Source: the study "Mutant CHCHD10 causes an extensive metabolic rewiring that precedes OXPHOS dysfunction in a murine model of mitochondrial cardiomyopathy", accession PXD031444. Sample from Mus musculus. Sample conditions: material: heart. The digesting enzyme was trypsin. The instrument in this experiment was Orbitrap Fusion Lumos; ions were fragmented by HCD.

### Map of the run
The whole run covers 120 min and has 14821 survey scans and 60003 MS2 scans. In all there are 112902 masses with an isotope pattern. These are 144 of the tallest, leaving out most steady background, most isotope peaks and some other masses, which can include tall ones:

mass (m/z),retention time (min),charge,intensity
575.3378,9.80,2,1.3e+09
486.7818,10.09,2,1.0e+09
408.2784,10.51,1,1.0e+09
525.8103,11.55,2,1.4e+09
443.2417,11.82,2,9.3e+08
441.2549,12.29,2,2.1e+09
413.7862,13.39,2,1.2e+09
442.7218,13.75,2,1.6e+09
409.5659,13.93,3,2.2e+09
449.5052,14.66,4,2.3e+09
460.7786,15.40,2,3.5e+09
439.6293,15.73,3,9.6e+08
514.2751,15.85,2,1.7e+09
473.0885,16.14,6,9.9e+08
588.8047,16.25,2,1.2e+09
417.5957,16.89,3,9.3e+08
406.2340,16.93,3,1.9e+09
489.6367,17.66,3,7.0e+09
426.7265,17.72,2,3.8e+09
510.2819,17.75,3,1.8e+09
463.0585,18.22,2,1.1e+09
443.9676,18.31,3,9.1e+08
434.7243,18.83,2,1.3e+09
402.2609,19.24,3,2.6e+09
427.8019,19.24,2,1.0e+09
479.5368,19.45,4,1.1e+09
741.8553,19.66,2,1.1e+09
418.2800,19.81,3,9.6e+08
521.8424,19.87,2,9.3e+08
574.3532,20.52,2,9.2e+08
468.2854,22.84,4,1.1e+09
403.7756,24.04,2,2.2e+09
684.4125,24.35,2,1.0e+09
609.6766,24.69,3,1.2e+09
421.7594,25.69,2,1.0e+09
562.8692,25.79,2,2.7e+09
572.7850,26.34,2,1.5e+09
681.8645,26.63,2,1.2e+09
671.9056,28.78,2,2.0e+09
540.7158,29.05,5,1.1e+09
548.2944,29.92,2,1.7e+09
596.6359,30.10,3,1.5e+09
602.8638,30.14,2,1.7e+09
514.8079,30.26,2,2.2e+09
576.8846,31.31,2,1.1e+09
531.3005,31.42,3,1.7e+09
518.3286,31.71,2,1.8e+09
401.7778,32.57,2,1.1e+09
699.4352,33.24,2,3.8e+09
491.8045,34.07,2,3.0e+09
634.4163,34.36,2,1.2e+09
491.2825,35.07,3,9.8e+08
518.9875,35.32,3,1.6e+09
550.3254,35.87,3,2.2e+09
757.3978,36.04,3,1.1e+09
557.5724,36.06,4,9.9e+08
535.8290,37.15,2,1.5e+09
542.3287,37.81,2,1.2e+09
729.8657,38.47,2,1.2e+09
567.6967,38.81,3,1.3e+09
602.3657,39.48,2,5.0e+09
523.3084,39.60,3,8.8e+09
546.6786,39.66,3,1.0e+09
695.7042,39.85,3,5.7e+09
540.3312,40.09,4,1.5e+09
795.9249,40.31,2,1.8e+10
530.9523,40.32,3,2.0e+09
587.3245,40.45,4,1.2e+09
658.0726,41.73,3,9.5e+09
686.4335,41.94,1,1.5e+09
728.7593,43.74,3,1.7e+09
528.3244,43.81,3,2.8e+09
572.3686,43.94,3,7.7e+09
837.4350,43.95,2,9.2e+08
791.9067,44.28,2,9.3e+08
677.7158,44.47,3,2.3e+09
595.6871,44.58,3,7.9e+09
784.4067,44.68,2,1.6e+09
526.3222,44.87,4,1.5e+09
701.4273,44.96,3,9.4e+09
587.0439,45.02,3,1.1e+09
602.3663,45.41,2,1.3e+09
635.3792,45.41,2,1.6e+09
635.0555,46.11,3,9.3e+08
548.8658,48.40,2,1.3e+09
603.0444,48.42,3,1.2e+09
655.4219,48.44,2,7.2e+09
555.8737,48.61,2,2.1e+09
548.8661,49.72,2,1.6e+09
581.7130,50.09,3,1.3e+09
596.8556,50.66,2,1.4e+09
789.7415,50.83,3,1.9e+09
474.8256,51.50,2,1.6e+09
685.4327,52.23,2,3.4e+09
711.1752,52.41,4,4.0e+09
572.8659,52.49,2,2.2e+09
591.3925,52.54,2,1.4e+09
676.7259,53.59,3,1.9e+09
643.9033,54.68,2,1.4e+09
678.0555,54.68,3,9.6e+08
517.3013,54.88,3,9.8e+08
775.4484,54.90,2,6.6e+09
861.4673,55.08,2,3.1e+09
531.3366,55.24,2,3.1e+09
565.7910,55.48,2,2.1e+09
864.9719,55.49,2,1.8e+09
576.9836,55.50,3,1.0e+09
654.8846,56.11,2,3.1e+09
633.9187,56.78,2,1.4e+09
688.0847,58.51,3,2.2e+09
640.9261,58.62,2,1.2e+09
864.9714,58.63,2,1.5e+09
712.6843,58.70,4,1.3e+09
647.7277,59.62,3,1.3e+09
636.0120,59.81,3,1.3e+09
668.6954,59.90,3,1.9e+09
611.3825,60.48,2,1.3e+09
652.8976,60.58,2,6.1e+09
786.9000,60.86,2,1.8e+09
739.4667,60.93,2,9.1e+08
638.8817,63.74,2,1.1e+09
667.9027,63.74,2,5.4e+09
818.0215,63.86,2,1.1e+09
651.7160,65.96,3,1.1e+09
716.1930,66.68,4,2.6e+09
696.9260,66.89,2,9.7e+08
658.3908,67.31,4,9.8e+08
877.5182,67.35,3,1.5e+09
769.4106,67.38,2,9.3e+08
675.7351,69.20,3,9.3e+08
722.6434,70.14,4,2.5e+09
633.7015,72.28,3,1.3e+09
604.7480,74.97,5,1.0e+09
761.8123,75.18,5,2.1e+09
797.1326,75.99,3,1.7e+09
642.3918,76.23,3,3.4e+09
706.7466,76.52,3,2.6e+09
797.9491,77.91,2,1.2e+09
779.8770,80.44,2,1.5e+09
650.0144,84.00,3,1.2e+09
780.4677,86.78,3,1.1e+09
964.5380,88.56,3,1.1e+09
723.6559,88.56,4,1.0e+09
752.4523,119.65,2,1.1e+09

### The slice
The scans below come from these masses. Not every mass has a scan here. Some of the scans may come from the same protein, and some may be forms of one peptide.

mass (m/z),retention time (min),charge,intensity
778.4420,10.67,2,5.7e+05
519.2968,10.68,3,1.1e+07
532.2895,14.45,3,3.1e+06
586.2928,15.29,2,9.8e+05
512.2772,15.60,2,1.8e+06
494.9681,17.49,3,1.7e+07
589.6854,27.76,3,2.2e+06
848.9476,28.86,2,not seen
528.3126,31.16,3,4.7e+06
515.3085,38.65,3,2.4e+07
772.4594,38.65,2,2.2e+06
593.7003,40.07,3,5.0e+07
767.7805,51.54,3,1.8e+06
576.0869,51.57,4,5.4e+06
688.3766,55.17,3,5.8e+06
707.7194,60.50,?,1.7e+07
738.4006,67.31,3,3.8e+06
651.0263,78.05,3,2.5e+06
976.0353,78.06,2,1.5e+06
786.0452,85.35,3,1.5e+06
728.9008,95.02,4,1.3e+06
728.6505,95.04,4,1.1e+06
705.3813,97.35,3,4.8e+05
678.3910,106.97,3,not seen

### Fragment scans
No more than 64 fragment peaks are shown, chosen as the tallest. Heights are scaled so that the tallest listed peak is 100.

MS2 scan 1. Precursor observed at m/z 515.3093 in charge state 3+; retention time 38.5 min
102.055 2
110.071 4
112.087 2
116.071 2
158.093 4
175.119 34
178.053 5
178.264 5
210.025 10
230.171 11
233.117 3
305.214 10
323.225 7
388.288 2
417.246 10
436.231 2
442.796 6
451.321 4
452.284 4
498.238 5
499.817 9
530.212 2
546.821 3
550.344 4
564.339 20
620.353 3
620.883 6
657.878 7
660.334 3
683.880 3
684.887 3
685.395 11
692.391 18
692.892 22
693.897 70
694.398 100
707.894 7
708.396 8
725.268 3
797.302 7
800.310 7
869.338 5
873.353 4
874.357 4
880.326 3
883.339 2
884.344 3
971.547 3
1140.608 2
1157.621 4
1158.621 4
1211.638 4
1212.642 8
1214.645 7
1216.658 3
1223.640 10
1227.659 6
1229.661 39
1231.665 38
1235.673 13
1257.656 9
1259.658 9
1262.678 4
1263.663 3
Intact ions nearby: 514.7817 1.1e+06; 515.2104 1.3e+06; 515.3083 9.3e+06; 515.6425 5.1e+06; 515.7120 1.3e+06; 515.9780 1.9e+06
Ranked matches:
#1 (+304.21)-FK(+304.21)NELER | 0.99
Source protein: Eukaryotic translation initiation factor 2 subunit 3, X-linked (Eif2s3x, Q9Z0N1) (or a close relative)
Fragment ions:
175.12  y1
564.34  b4++
417.25  y3
305.21  intact tag
499.82  b3++
620.88  b5++
442.80  b2++
158.09  y1-NH3
452.28  b1
660.33  y5
546.82  y6++
112.09  R-NH3 immonium
102.06  E immonium

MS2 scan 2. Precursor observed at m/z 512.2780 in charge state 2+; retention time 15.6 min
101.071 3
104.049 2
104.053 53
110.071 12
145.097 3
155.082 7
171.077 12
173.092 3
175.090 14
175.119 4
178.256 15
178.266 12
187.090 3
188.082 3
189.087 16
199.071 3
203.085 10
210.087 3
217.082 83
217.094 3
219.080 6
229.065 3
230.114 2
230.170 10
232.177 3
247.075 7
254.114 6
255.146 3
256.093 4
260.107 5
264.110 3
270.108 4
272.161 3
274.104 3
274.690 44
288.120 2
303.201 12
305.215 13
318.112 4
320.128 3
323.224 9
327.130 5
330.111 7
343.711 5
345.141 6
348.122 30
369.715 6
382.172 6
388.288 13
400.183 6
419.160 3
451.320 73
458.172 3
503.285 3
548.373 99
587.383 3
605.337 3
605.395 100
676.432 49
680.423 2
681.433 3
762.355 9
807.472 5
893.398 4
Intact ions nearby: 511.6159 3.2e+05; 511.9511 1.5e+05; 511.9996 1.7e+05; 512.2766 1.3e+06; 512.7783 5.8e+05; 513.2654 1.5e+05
Ranked matches:
#1 TDMAGPK(+304.21) | 0.98
Source protein: Carbonyl reductase [NADPH] 1 (Cbr1, P48758)
Fragment ions:
605.40  y3
548.37  y2
217.08  b2
451.32  y1
104.05  M immonium
676.43  y4
348.12  b3
189.09  a2
175.09  internal-MA-CO
305.22  intact tag
203.09  internal-MA
247.08  internal-DM
330.11  b3-H2O
155.08  internal-GP
219.08  internal-DM-CO
260.11  internal-MAG
807.47  y5
318.11  internal-DMA
199.07  b2-H2O
320.13  a3
419.16  b4
458.17  b5-H2O
587.38  y3-H2O

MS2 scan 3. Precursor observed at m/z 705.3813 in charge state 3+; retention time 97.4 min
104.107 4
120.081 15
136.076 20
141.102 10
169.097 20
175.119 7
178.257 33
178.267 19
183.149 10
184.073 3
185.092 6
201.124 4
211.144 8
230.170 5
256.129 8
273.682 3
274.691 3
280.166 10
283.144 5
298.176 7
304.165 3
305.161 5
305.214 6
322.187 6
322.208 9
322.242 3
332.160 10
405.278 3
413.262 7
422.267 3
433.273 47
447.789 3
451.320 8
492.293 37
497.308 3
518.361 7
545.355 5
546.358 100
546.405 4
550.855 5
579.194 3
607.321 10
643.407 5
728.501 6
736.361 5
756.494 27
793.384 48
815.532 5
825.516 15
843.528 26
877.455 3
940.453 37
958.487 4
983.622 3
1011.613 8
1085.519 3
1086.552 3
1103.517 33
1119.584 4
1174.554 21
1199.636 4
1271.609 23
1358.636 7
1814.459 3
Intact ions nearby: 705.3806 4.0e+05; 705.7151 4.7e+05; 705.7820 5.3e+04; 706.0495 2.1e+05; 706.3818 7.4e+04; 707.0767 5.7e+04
Ranked matches:
#1 (+304.21)-QLPLSPAYFGEDGIFR | 0.99
Source protein: Pre-B-cell leukemia transcription factor-interacting protein 1 (Pbxip1, Q3TVI8)
Fragment ions:
546.36  b2
793.38  y7
433.27  b1
492.29  y4
940.45  y8
1103.52  y9
756.49  b4
843.53  b5
1271.61  y11
1174.55  y10
169.10  internal-PA
136.08  Y immonium
120.08  F immonium
825.52  b5-H2O
280.17  internal-PLS-H2O
183.15  internal-LP-CO
141.10  internal-PA-CO
607.32  y5
332.16  internal-PAY
1011.61  b7
256.13  internal-SPA
211.14  internal-LP
518.36  a2
175.12  y1
298.18  internal-PLS
1358.64  y12
185.09  internal-SP
305.21  intact tag
322.19  y2
728.50  a4
815.53  a5
736.36  y6
305.16  y2-NH3
643.41  b3
201.12  internal-LS
304.17  y5++
405.28  a1
983.62  a7

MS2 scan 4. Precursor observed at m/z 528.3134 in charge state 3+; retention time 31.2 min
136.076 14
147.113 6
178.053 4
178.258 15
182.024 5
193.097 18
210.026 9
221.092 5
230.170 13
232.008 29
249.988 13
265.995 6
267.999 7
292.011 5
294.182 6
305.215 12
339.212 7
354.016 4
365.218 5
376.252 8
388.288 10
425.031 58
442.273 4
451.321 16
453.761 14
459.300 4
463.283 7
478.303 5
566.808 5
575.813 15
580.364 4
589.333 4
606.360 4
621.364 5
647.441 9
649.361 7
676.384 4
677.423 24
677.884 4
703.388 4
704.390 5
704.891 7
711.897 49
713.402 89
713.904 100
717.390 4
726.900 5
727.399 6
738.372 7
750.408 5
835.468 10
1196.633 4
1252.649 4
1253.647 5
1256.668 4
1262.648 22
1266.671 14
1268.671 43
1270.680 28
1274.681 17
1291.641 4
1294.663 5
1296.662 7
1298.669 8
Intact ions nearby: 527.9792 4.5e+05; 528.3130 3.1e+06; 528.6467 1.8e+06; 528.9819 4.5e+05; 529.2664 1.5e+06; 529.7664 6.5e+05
Ranked matches:
#1 (+304.21)-ASWTRPEK(+304.21) | 0.90
Source protein: Neural cell adhesion molecule 1 (Ncam1, A0A0A6YY91)
Fragment ions:
677.42  y3
451.32  y1
453.76  b5++
305.22  intact tag
376.25  b1
649.36  b3
339.21  y3++
463.28  b2
566.81  b7++
750.41  b4
621.36  a3
580.36  y2

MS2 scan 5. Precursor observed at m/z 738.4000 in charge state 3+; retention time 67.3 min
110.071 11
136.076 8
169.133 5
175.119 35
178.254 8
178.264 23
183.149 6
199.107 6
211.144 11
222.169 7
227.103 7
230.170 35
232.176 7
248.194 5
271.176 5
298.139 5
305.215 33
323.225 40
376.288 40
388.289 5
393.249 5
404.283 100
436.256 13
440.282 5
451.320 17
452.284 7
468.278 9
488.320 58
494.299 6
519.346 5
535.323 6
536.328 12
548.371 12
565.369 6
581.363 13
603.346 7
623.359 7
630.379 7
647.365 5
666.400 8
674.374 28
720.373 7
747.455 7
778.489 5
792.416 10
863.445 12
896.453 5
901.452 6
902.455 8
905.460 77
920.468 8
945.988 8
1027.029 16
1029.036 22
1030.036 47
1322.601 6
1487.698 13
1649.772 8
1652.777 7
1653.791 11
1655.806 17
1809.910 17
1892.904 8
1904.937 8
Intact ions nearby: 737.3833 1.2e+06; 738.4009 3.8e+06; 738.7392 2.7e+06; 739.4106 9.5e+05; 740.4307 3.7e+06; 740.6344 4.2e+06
Ranked matches: no confident match

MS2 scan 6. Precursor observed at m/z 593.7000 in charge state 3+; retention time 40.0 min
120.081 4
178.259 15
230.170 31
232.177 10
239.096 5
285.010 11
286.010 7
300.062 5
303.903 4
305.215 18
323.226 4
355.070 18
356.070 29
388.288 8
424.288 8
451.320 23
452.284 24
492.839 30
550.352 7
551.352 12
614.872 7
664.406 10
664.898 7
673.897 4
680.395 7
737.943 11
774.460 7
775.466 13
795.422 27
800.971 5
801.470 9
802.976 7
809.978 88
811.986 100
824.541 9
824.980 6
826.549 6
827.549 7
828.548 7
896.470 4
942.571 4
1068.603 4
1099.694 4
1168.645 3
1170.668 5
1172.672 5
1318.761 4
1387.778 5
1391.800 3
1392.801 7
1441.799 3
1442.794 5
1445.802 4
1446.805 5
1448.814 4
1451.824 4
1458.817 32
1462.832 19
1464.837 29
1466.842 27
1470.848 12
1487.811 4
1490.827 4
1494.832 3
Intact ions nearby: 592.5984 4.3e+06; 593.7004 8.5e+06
Ranked matches:
#1 (+304.21)-FVEDTK(+304.21)K(+304.21) | 0.99
Source protein: Carbonyl reductase [NADPH] 1 (Cbr1, P48758)
Fragment ions:
492.84  y3++
795.42  b4
452.28  b1
451.32  y1
305.22  intact tag
551.35  b2
664.41  y6++
424.29  a1
614.87  y5++
550.35  y4++
680.40  b3
896.47  b5
120.08  F immonium
1099.69  y4

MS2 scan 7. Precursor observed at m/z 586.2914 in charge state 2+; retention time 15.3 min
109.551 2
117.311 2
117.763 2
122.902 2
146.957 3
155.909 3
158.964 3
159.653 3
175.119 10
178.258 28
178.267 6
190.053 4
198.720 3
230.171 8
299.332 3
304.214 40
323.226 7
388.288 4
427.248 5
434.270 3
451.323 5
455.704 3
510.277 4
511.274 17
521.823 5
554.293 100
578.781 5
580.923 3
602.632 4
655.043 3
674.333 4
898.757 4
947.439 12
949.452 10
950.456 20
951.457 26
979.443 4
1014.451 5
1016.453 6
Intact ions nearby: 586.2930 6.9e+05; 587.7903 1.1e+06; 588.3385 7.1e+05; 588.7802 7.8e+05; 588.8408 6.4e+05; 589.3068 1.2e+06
Ranked matches: unassigned

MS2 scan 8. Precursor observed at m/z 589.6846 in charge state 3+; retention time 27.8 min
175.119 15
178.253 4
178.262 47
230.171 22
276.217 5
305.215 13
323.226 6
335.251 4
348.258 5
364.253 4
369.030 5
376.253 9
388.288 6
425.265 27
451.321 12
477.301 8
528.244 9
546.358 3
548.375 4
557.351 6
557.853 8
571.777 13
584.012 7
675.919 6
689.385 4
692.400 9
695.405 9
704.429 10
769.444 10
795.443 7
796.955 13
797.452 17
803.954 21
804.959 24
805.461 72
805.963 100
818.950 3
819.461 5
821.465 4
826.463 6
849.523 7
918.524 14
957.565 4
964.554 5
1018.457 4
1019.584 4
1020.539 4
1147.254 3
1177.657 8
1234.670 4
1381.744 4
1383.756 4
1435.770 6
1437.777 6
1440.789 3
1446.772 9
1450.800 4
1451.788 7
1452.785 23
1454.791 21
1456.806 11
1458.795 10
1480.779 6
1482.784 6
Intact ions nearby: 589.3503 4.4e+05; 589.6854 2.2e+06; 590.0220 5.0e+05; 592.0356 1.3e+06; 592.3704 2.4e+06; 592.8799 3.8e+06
Ranked matches:
#1 (+304.21)-ATLNVDK(+304.21)QNR | 0.99
Source protein: Synaptosomal-associated protein 47 (Snap47, Q8R570)
Fragment ions:
425.27  y4++
175.12  y1
918.52  b6
305.22  intact tag
704.43  b4
376.25  b1
1177.66  y7
477.30  b2
849.52  y4
584.01  prec-NH3+++
675.92  b7++
964.55  y5
348.26  a1

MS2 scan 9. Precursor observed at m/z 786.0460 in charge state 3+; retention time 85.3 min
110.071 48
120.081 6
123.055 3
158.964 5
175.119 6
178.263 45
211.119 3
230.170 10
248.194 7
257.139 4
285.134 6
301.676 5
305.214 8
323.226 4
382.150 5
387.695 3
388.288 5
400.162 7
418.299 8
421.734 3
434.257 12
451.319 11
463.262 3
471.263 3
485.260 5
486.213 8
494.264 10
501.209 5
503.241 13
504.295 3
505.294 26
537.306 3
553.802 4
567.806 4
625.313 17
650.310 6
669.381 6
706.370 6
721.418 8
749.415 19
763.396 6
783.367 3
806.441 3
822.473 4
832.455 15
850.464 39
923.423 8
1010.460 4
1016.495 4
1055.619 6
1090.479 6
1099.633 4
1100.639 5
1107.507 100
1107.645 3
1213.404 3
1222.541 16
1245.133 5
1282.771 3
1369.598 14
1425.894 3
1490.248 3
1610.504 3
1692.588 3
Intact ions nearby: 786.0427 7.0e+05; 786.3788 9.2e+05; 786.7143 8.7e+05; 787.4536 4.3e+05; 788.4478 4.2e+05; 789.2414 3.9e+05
Ranked matches:
#1 (+304.21)-EAPFTHFDPSC(+57.02)LFPAC(+57.02)R | 0.99
Source protein: Carbonic anhydrase 3 (Ca3, P16015)
Fragment ions:
1107.51  y9
110.07  H immonium
850.46  b5
505.29  b2
749.42  b4
625.31  b8++
1222.54  y10
832.46  b5-H2O
1369.60  y11
503.24  y4
434.26  b1
494.26  b6++
486.21  y4-NH3
721.42  a4
305.21  intact tag
923.42  y7
400.16  internal-HFD
175.12  y1
120.08  F immonium
285.13  internal-HF
1090.48  y9-NH3
650.31  y5
763.40  y6
485.26  b6-H2O++
501.21  internal-THFD
1010.46  y8
822.47  a5
257.14  internal-HF-CO
567.81  b7++

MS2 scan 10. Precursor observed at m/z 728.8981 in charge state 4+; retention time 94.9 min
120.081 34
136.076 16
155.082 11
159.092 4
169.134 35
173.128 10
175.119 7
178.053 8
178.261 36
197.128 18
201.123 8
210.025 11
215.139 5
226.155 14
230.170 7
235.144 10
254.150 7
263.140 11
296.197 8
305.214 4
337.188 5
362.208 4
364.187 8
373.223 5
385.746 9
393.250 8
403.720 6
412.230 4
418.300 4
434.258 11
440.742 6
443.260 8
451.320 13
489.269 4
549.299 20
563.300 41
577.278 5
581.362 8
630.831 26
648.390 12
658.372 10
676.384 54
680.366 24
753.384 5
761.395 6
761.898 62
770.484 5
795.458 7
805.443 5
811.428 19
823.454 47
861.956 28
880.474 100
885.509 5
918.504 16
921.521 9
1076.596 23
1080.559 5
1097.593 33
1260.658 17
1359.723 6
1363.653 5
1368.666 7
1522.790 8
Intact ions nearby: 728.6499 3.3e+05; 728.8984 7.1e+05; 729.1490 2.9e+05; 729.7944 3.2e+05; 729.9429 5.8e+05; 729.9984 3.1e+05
Ranked matches:
#1 (+304.21)-EEIFGPVLTVYVYPDDK(+304.21)YR with an M+1 precursor | 0.99
Source protein: Delta-1-pyrroline-5-carboxylate dehydrogenase, mitochondrial (Aldh4a1, Q8CHT0)
Fragment ions:
880.47  b5
761.90  y9++
676.38  b3
823.45  b4
563.30  b2
169.13  internal-PV-CO
120.08  F immonium
1097.59  y6
861.96  y11++
630.83  y7++
680.37  y8++
1076.60  b7
549.30  y6++
811.43  y10++
197.13  internal-PV
1260.66  y7
136.08  Y immonium
918.50  y12++
648.39  a3
263.14  internal-VY
155.08  internal-GP
434.26  b1
658.37  b3-H2O
235.14  internal-VY-CO
173.13  internal-TV-CO
385.75  y3++
364.19  internal-TVY
443.26  y4++
201.12  internal-TV
1522.79  y9
175.12  y1
795.46  a4
254.15  internal-GPV
1359.72  y8
753.38  y9-NH3++
805.44  b4-H2O
770.48  y3
885.51  y4
215.14  internal-LT
1080.56  y6-NH3
305.21  intact tag
362.21  internal-VYV

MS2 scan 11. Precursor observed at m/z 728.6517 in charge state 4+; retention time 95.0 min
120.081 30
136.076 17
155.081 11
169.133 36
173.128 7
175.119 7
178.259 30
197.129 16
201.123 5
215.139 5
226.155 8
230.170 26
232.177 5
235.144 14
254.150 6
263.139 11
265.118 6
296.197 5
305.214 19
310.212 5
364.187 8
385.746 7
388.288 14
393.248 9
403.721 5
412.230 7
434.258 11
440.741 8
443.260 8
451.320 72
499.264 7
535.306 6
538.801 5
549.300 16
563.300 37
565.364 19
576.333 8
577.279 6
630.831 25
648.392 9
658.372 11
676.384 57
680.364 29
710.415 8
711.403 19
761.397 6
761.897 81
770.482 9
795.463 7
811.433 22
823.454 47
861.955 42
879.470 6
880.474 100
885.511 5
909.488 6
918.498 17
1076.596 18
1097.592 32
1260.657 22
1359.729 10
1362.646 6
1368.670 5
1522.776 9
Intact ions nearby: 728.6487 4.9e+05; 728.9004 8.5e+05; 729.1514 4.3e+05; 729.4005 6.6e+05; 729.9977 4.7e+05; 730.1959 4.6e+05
Ranked matches:
#1 (+304.21)-EEIFGPVLTVYVYPDDK(+304.21)YR | 0.99
Source protein: Delta-1-pyrroline-5-carboxylate dehydrogenase, mitochondrial (Aldh4a1, Q8CHT0)
Fragment ions:
880.47  b5
761.90  y9++
676.38  b3
823.45  b4
861.96  y11++
563.30  b2
169.13  internal-PV-CO
1097.59  y6
120.08  F immonium
680.36  y8++
630.83  y7++
811.43  y10++
1260.66  y7
711.40  internal-DK(+304.21)Y
305.21  intact tag
1076.60  b7
136.08  Y immonium
918.50  y12++
197.13  internal-PV
549.30  y6++
235.14  internal-VY-CO
263.14  internal-VY
658.37  b3-H2O
434.26  b1
155.08  internal-GP
1359.73  y8
648.39  a3
770.48  y3
1522.78  y9
364.19  internal-TVY
443.26  y4++
175.12  y1
173.13  internal-TV-CO
795.46  a4
385.75  y3++
254.15  internal-GPV
535.31  a2
909.49  y12-H2O++
885.51  y4
310.21  internal-PVL
215.14  internal-LT
201.12  internal-TV

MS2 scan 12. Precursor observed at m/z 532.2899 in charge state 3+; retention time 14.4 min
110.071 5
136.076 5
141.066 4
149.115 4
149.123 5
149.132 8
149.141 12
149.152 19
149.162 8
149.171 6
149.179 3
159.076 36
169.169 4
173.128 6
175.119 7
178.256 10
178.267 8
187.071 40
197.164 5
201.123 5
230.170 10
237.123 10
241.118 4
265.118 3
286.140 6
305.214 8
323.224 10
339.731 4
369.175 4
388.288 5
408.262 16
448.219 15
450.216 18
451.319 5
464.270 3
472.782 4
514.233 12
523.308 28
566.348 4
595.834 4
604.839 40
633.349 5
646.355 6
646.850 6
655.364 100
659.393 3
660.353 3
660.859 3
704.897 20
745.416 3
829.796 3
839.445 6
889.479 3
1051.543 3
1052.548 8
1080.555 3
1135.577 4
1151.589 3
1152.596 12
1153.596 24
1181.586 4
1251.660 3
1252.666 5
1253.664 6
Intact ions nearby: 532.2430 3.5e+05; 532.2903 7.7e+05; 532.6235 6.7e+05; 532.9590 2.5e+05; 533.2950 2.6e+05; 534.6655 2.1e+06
Ranked matches:
#1 DAVTYTEHAK(+304.21)R | 0.99
Source protein: Histone H4 (H4c1, P62806)
Fragment ions:
655.36  y8++
604.84  y7++
187.07  b2
159.08  a2
523.31  y6++
704.90  y9++
408.26  y4++
237.12  internal-TY-CO
305.21  intact tag
175.12  y1
646.85  y8-NH3++
286.14  b3
646.36  y8-H2O++
173.13  internal-VT-CO
201.12  internal-VT
110.07  H immonium
136.08  Y immonium
595.83  y7-H2O++
339.73  y3++
472.78  y5++
369.18  b4-H2O
265.12  internal-TY
464.27  y5-NH3++

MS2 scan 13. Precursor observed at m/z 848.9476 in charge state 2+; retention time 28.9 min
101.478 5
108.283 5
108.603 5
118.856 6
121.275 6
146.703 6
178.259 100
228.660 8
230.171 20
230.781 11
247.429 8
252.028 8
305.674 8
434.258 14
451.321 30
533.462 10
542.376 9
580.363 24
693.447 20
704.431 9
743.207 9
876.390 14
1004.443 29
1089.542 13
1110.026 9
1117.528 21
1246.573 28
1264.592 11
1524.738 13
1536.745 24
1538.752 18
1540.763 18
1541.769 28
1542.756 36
Ranked matches:
#1 (+304.21)-EEYM(+15.99)MLEK(+304.21) | 0.35
#2 (+304.21)-EEYMM(+15.99)LEK(+304.21) | 0.15
#3 anything else | 0.50
Too few site-determining ions to place the modification firmly.
Source protein: Nesprin-2 (Syne2, Q6ZWQ0), if the peptide is right
Fragment ions (best match):
451.32  y1
1004.44  b5
1246.57  b7
580.36  y2
1117.53  b6
693.45  y3
434.26  b1

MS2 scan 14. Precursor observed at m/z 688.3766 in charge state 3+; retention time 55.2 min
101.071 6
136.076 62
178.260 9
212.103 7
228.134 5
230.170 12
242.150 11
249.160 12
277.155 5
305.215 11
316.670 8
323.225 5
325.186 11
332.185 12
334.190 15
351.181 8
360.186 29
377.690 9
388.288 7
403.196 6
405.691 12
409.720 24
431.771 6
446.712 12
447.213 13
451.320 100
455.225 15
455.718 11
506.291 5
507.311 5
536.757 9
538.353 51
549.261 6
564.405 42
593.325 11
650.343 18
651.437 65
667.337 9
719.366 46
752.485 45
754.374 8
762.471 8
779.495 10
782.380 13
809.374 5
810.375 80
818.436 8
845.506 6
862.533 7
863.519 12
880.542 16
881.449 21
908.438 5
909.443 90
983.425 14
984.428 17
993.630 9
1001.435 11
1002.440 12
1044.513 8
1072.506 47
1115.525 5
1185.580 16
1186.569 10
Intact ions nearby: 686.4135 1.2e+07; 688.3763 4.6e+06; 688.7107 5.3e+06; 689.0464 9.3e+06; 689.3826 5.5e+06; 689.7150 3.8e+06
Ranked matches:
#1 (+304.21)-TTC(+57.02)SC(+57.02)SLAVQLSK(+304.21) | 0.99
Source protein: ATPase GET3 (Get3, O54984)
Fragment ions:
451.32  y1
651.44  y3
538.35  y2
984.43  b6-H2O 13C
983.43  b6-H2O
1002.44  b6 13C
305.22  intact tag
1001.44  b6
779.50  y4
667.34  b3
754.37  b4
762.47  y4-NH3
101.07  Q immonium
507.31  b2
Probable second peptide in the scan: (+304.21)-GSGSGC(+57.02)VYLQTSLK(+304.21)/3 at m/z 689.05, with b3 506.29, y2 564.41, b4 593.33, b5 650.34, y4 752.49, b6 810.38, y5 880.54, b7 909.44, y6 993.63, b8 1072.51

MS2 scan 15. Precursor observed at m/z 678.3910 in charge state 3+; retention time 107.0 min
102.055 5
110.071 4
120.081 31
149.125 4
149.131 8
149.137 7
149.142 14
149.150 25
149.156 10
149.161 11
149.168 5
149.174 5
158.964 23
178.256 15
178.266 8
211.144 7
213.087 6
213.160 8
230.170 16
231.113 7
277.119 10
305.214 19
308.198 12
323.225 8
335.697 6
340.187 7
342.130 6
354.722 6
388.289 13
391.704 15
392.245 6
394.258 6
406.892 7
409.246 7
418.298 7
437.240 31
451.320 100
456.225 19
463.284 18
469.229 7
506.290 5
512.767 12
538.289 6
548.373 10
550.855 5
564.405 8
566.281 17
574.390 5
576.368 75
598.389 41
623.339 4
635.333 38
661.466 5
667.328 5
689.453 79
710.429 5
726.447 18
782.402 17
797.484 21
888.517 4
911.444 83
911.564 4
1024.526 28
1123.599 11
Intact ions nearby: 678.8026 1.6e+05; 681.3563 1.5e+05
Ranked matches:
#1 (+304.21)-SNEFEIVLAQFK(+304.21) | 0.99
Source protein: Nesprin-2 (Syne2, Q6ZWQ0)
Fragment ions:
451.32  y1
911.44  b5
598.39  y2
635.33  b3
120.08  F immonium
1024.53  b6
797.48  y4
305.21  intact tag
726.45  y3
782.40  b4
1123.60  b7
392.25  b1
102.06  E immonium
506.29  b2

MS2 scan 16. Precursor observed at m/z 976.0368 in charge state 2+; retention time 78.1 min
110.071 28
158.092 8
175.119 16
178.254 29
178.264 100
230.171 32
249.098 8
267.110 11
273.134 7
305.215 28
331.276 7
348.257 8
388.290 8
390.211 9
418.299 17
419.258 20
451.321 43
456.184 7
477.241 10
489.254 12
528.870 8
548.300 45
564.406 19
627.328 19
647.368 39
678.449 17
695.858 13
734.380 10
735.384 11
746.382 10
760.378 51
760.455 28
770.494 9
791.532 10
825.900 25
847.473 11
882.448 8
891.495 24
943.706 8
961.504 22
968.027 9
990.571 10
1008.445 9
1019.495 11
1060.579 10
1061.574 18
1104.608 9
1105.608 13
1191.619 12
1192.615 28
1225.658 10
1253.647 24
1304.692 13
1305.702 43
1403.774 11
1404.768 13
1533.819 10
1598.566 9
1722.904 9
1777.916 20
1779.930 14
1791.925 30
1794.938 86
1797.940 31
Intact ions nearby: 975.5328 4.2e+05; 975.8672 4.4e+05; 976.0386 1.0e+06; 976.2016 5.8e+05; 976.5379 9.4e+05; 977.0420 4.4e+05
Ranked matches:
#1 (+304.21)-NEVLMVNIGSLSTGGR | 0.99
Source protein: Eukaryotic translation initiation factor 2 subunit 3, X-linked (Eif2s3x, Q9Z0N1) (or a close relative)
Fragment ions:
548.30  b2
647.37  b3
760.46  b4
305.22  intact tag
891.50  b5
961.50  y10
419.26  b1
175.12  y1
1404.77  y14 13C
1304.69  y13
1191.62  y12
1403.77  y14
847.47  y9
477.24  y5
1060.58  y11
990.57  b6
734.38  y8
1104.61  b7
390.21  y4
158.09  y1-NH3

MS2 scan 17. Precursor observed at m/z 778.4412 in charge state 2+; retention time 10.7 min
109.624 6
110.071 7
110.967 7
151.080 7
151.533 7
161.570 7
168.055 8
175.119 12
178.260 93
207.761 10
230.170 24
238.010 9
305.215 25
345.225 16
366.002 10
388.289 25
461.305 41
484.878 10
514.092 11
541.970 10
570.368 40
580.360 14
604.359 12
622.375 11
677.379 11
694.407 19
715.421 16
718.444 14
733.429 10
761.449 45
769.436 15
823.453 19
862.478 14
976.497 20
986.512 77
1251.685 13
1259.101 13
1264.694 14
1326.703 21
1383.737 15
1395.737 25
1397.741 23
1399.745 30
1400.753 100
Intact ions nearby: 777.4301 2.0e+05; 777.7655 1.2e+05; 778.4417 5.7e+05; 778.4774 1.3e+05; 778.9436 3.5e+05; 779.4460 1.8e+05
Ranked matches:
#1 HK(+304.21)YENK(+304.21)E | 0.90
Source protein: Cytochrome b-c1 complex subunit 9 (Uqcr10, Q8R1I1)
Fragment ions:
986.51  y5
570.37  b2
305.22  intact tag
823.45  y4
694.41  y3
715.42  b3-H2O
769.44  prec-H2O++
580.36  y2
862.48  b4
677.38  y3-NH3
733.43  b3
110.07  H immonium

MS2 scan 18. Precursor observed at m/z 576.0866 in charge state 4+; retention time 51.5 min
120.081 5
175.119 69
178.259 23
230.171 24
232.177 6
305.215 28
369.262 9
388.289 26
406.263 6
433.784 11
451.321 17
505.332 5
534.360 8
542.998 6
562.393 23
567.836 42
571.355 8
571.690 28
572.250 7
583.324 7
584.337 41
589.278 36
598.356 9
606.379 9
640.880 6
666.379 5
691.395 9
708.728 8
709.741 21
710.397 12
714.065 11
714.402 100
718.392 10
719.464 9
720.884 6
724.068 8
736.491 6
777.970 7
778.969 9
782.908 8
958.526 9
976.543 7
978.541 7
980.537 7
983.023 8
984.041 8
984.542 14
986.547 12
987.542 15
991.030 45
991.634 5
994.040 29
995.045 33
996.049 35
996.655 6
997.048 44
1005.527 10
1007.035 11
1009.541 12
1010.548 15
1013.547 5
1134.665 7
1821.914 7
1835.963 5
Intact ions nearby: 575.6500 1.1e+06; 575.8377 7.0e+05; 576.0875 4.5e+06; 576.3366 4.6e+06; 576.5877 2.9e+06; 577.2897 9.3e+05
Ranked matches:
#1 (+304.21)-K(+304.21)EWDLK(+304.21)PMADR | 0.99
Source protein: Delta-1-pyrroline-5-carboxylate dehydrogenase, mitochondrial (Aldh4a1, Q8CHT0)
Fragment ions:
175.12  y1
567.84  y7++
584.34  b4++
589.28  y5
305.22  intact tag
571.69  b6+++
709.74  b10+++
433.78  b2++
718.39  y9++
369.26  b1++
782.91  y10++
1134.67  y7
572.25  y5-NH3
640.88  b5++

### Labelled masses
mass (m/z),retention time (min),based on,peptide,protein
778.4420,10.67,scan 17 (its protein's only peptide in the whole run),HK(+304.21)YENK(+304.21)E,Uqcr10 (rests on one peptide)
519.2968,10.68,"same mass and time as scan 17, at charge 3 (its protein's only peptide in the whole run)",HK(+304.21)YENK(+304.21)E,Uqcr10 (rests on one peptide)
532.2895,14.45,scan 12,DAVTYTEHAK(+304.21)R,H4c1
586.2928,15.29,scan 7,unlabelled,-
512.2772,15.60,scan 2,TDMAGPK(+304.21),Cbr1
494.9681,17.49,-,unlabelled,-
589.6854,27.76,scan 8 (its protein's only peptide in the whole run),(+304.21)-ATLNVDK(+304.21)QNR,Snap47 (rests on one peptide)
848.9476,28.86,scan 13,(+304.21)-EEYM(+15.99)MLEK(+304.21) (only a guess),"Syne2, if the peptide is right"
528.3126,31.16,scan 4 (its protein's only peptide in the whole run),(+304.21)-ASWTRPEK(+304.21),Ncam1 (rests on one peptide)
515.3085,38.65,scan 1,(+304.21)-FK(+304.21)NELER,Eif2s3x (or a close relative)
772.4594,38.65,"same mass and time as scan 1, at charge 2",(+304.21)-FK(+304.21)NELER,Eif2s3x (or a close relative)
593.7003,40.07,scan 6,(+304.21)-FVEDTK(+304.21)K(+304.21),Cbr1
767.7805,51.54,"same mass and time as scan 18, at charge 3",(+304.21)-K(+304.21)EWDLK(+304.21)PMADR,Aldh4a1
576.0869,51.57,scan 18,(+304.21)-K(+304.21)EWDLK(+304.21)PMADR,Aldh4a1
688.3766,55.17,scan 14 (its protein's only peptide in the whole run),(+304.21)-TTC(+57.02)SC(+57.02)SLAVQLSK(+304.21),Get3 (rests on one peptide)
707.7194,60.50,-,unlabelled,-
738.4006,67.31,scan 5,unlabelled,-
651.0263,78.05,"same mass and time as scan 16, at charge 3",(+304.21)-NEVLMVNIGSLSTGGR,Eif2s3x (or a close relative)
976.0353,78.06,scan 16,(+304.21)-NEVLMVNIGSLSTGGR,Eif2s3x (or a close relative)
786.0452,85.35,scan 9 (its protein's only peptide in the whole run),(+304.21)-EAPFTHFDPSC(+57.02)LFPAC(+57.02)R,Ca3 (rests on one peptide)
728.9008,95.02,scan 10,(+304.21)-EEIFGPVLTVYVYPDDK(+304.21)YR with an M+1 precursor,Aldh4a1
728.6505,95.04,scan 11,(+304.21)-EEIFGPVLTVYVYPDDK(+304.21)YR,Aldh4a1
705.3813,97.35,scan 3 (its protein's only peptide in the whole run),(+304.21)-QLPLSPAYFGEDGIFR,Pbxip1 (rests on one peptide)
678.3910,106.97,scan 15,(+304.21)-SNEFEIVLAQFK(+304.21),Syne2

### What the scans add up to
- Scans 1 and 16: 2 peptides of Eukaryotic translation initiation factor 2 subunit 3, X-linked (Eif2s3x, Q9Z0N1). These scans cover residues 69-75 and 401-416 of its 472 residues. Each could also come from a close relative.
- Scans 2 and 6: 2 peptides of Carbonyl reductase [NADPH] 1 (Cbr1, P48758). These scans cover residues 175-181 and 233-239 of its 277 residues.
- Scans 10, 11 and 18: 2 peptides of Delta-1-pyrroline-5-carboxylate dehydrogenase, mitochondrial (Aldh4a1, Q8CHT0). These scans cover residues 113-123 and 445-463 of its 562 residues.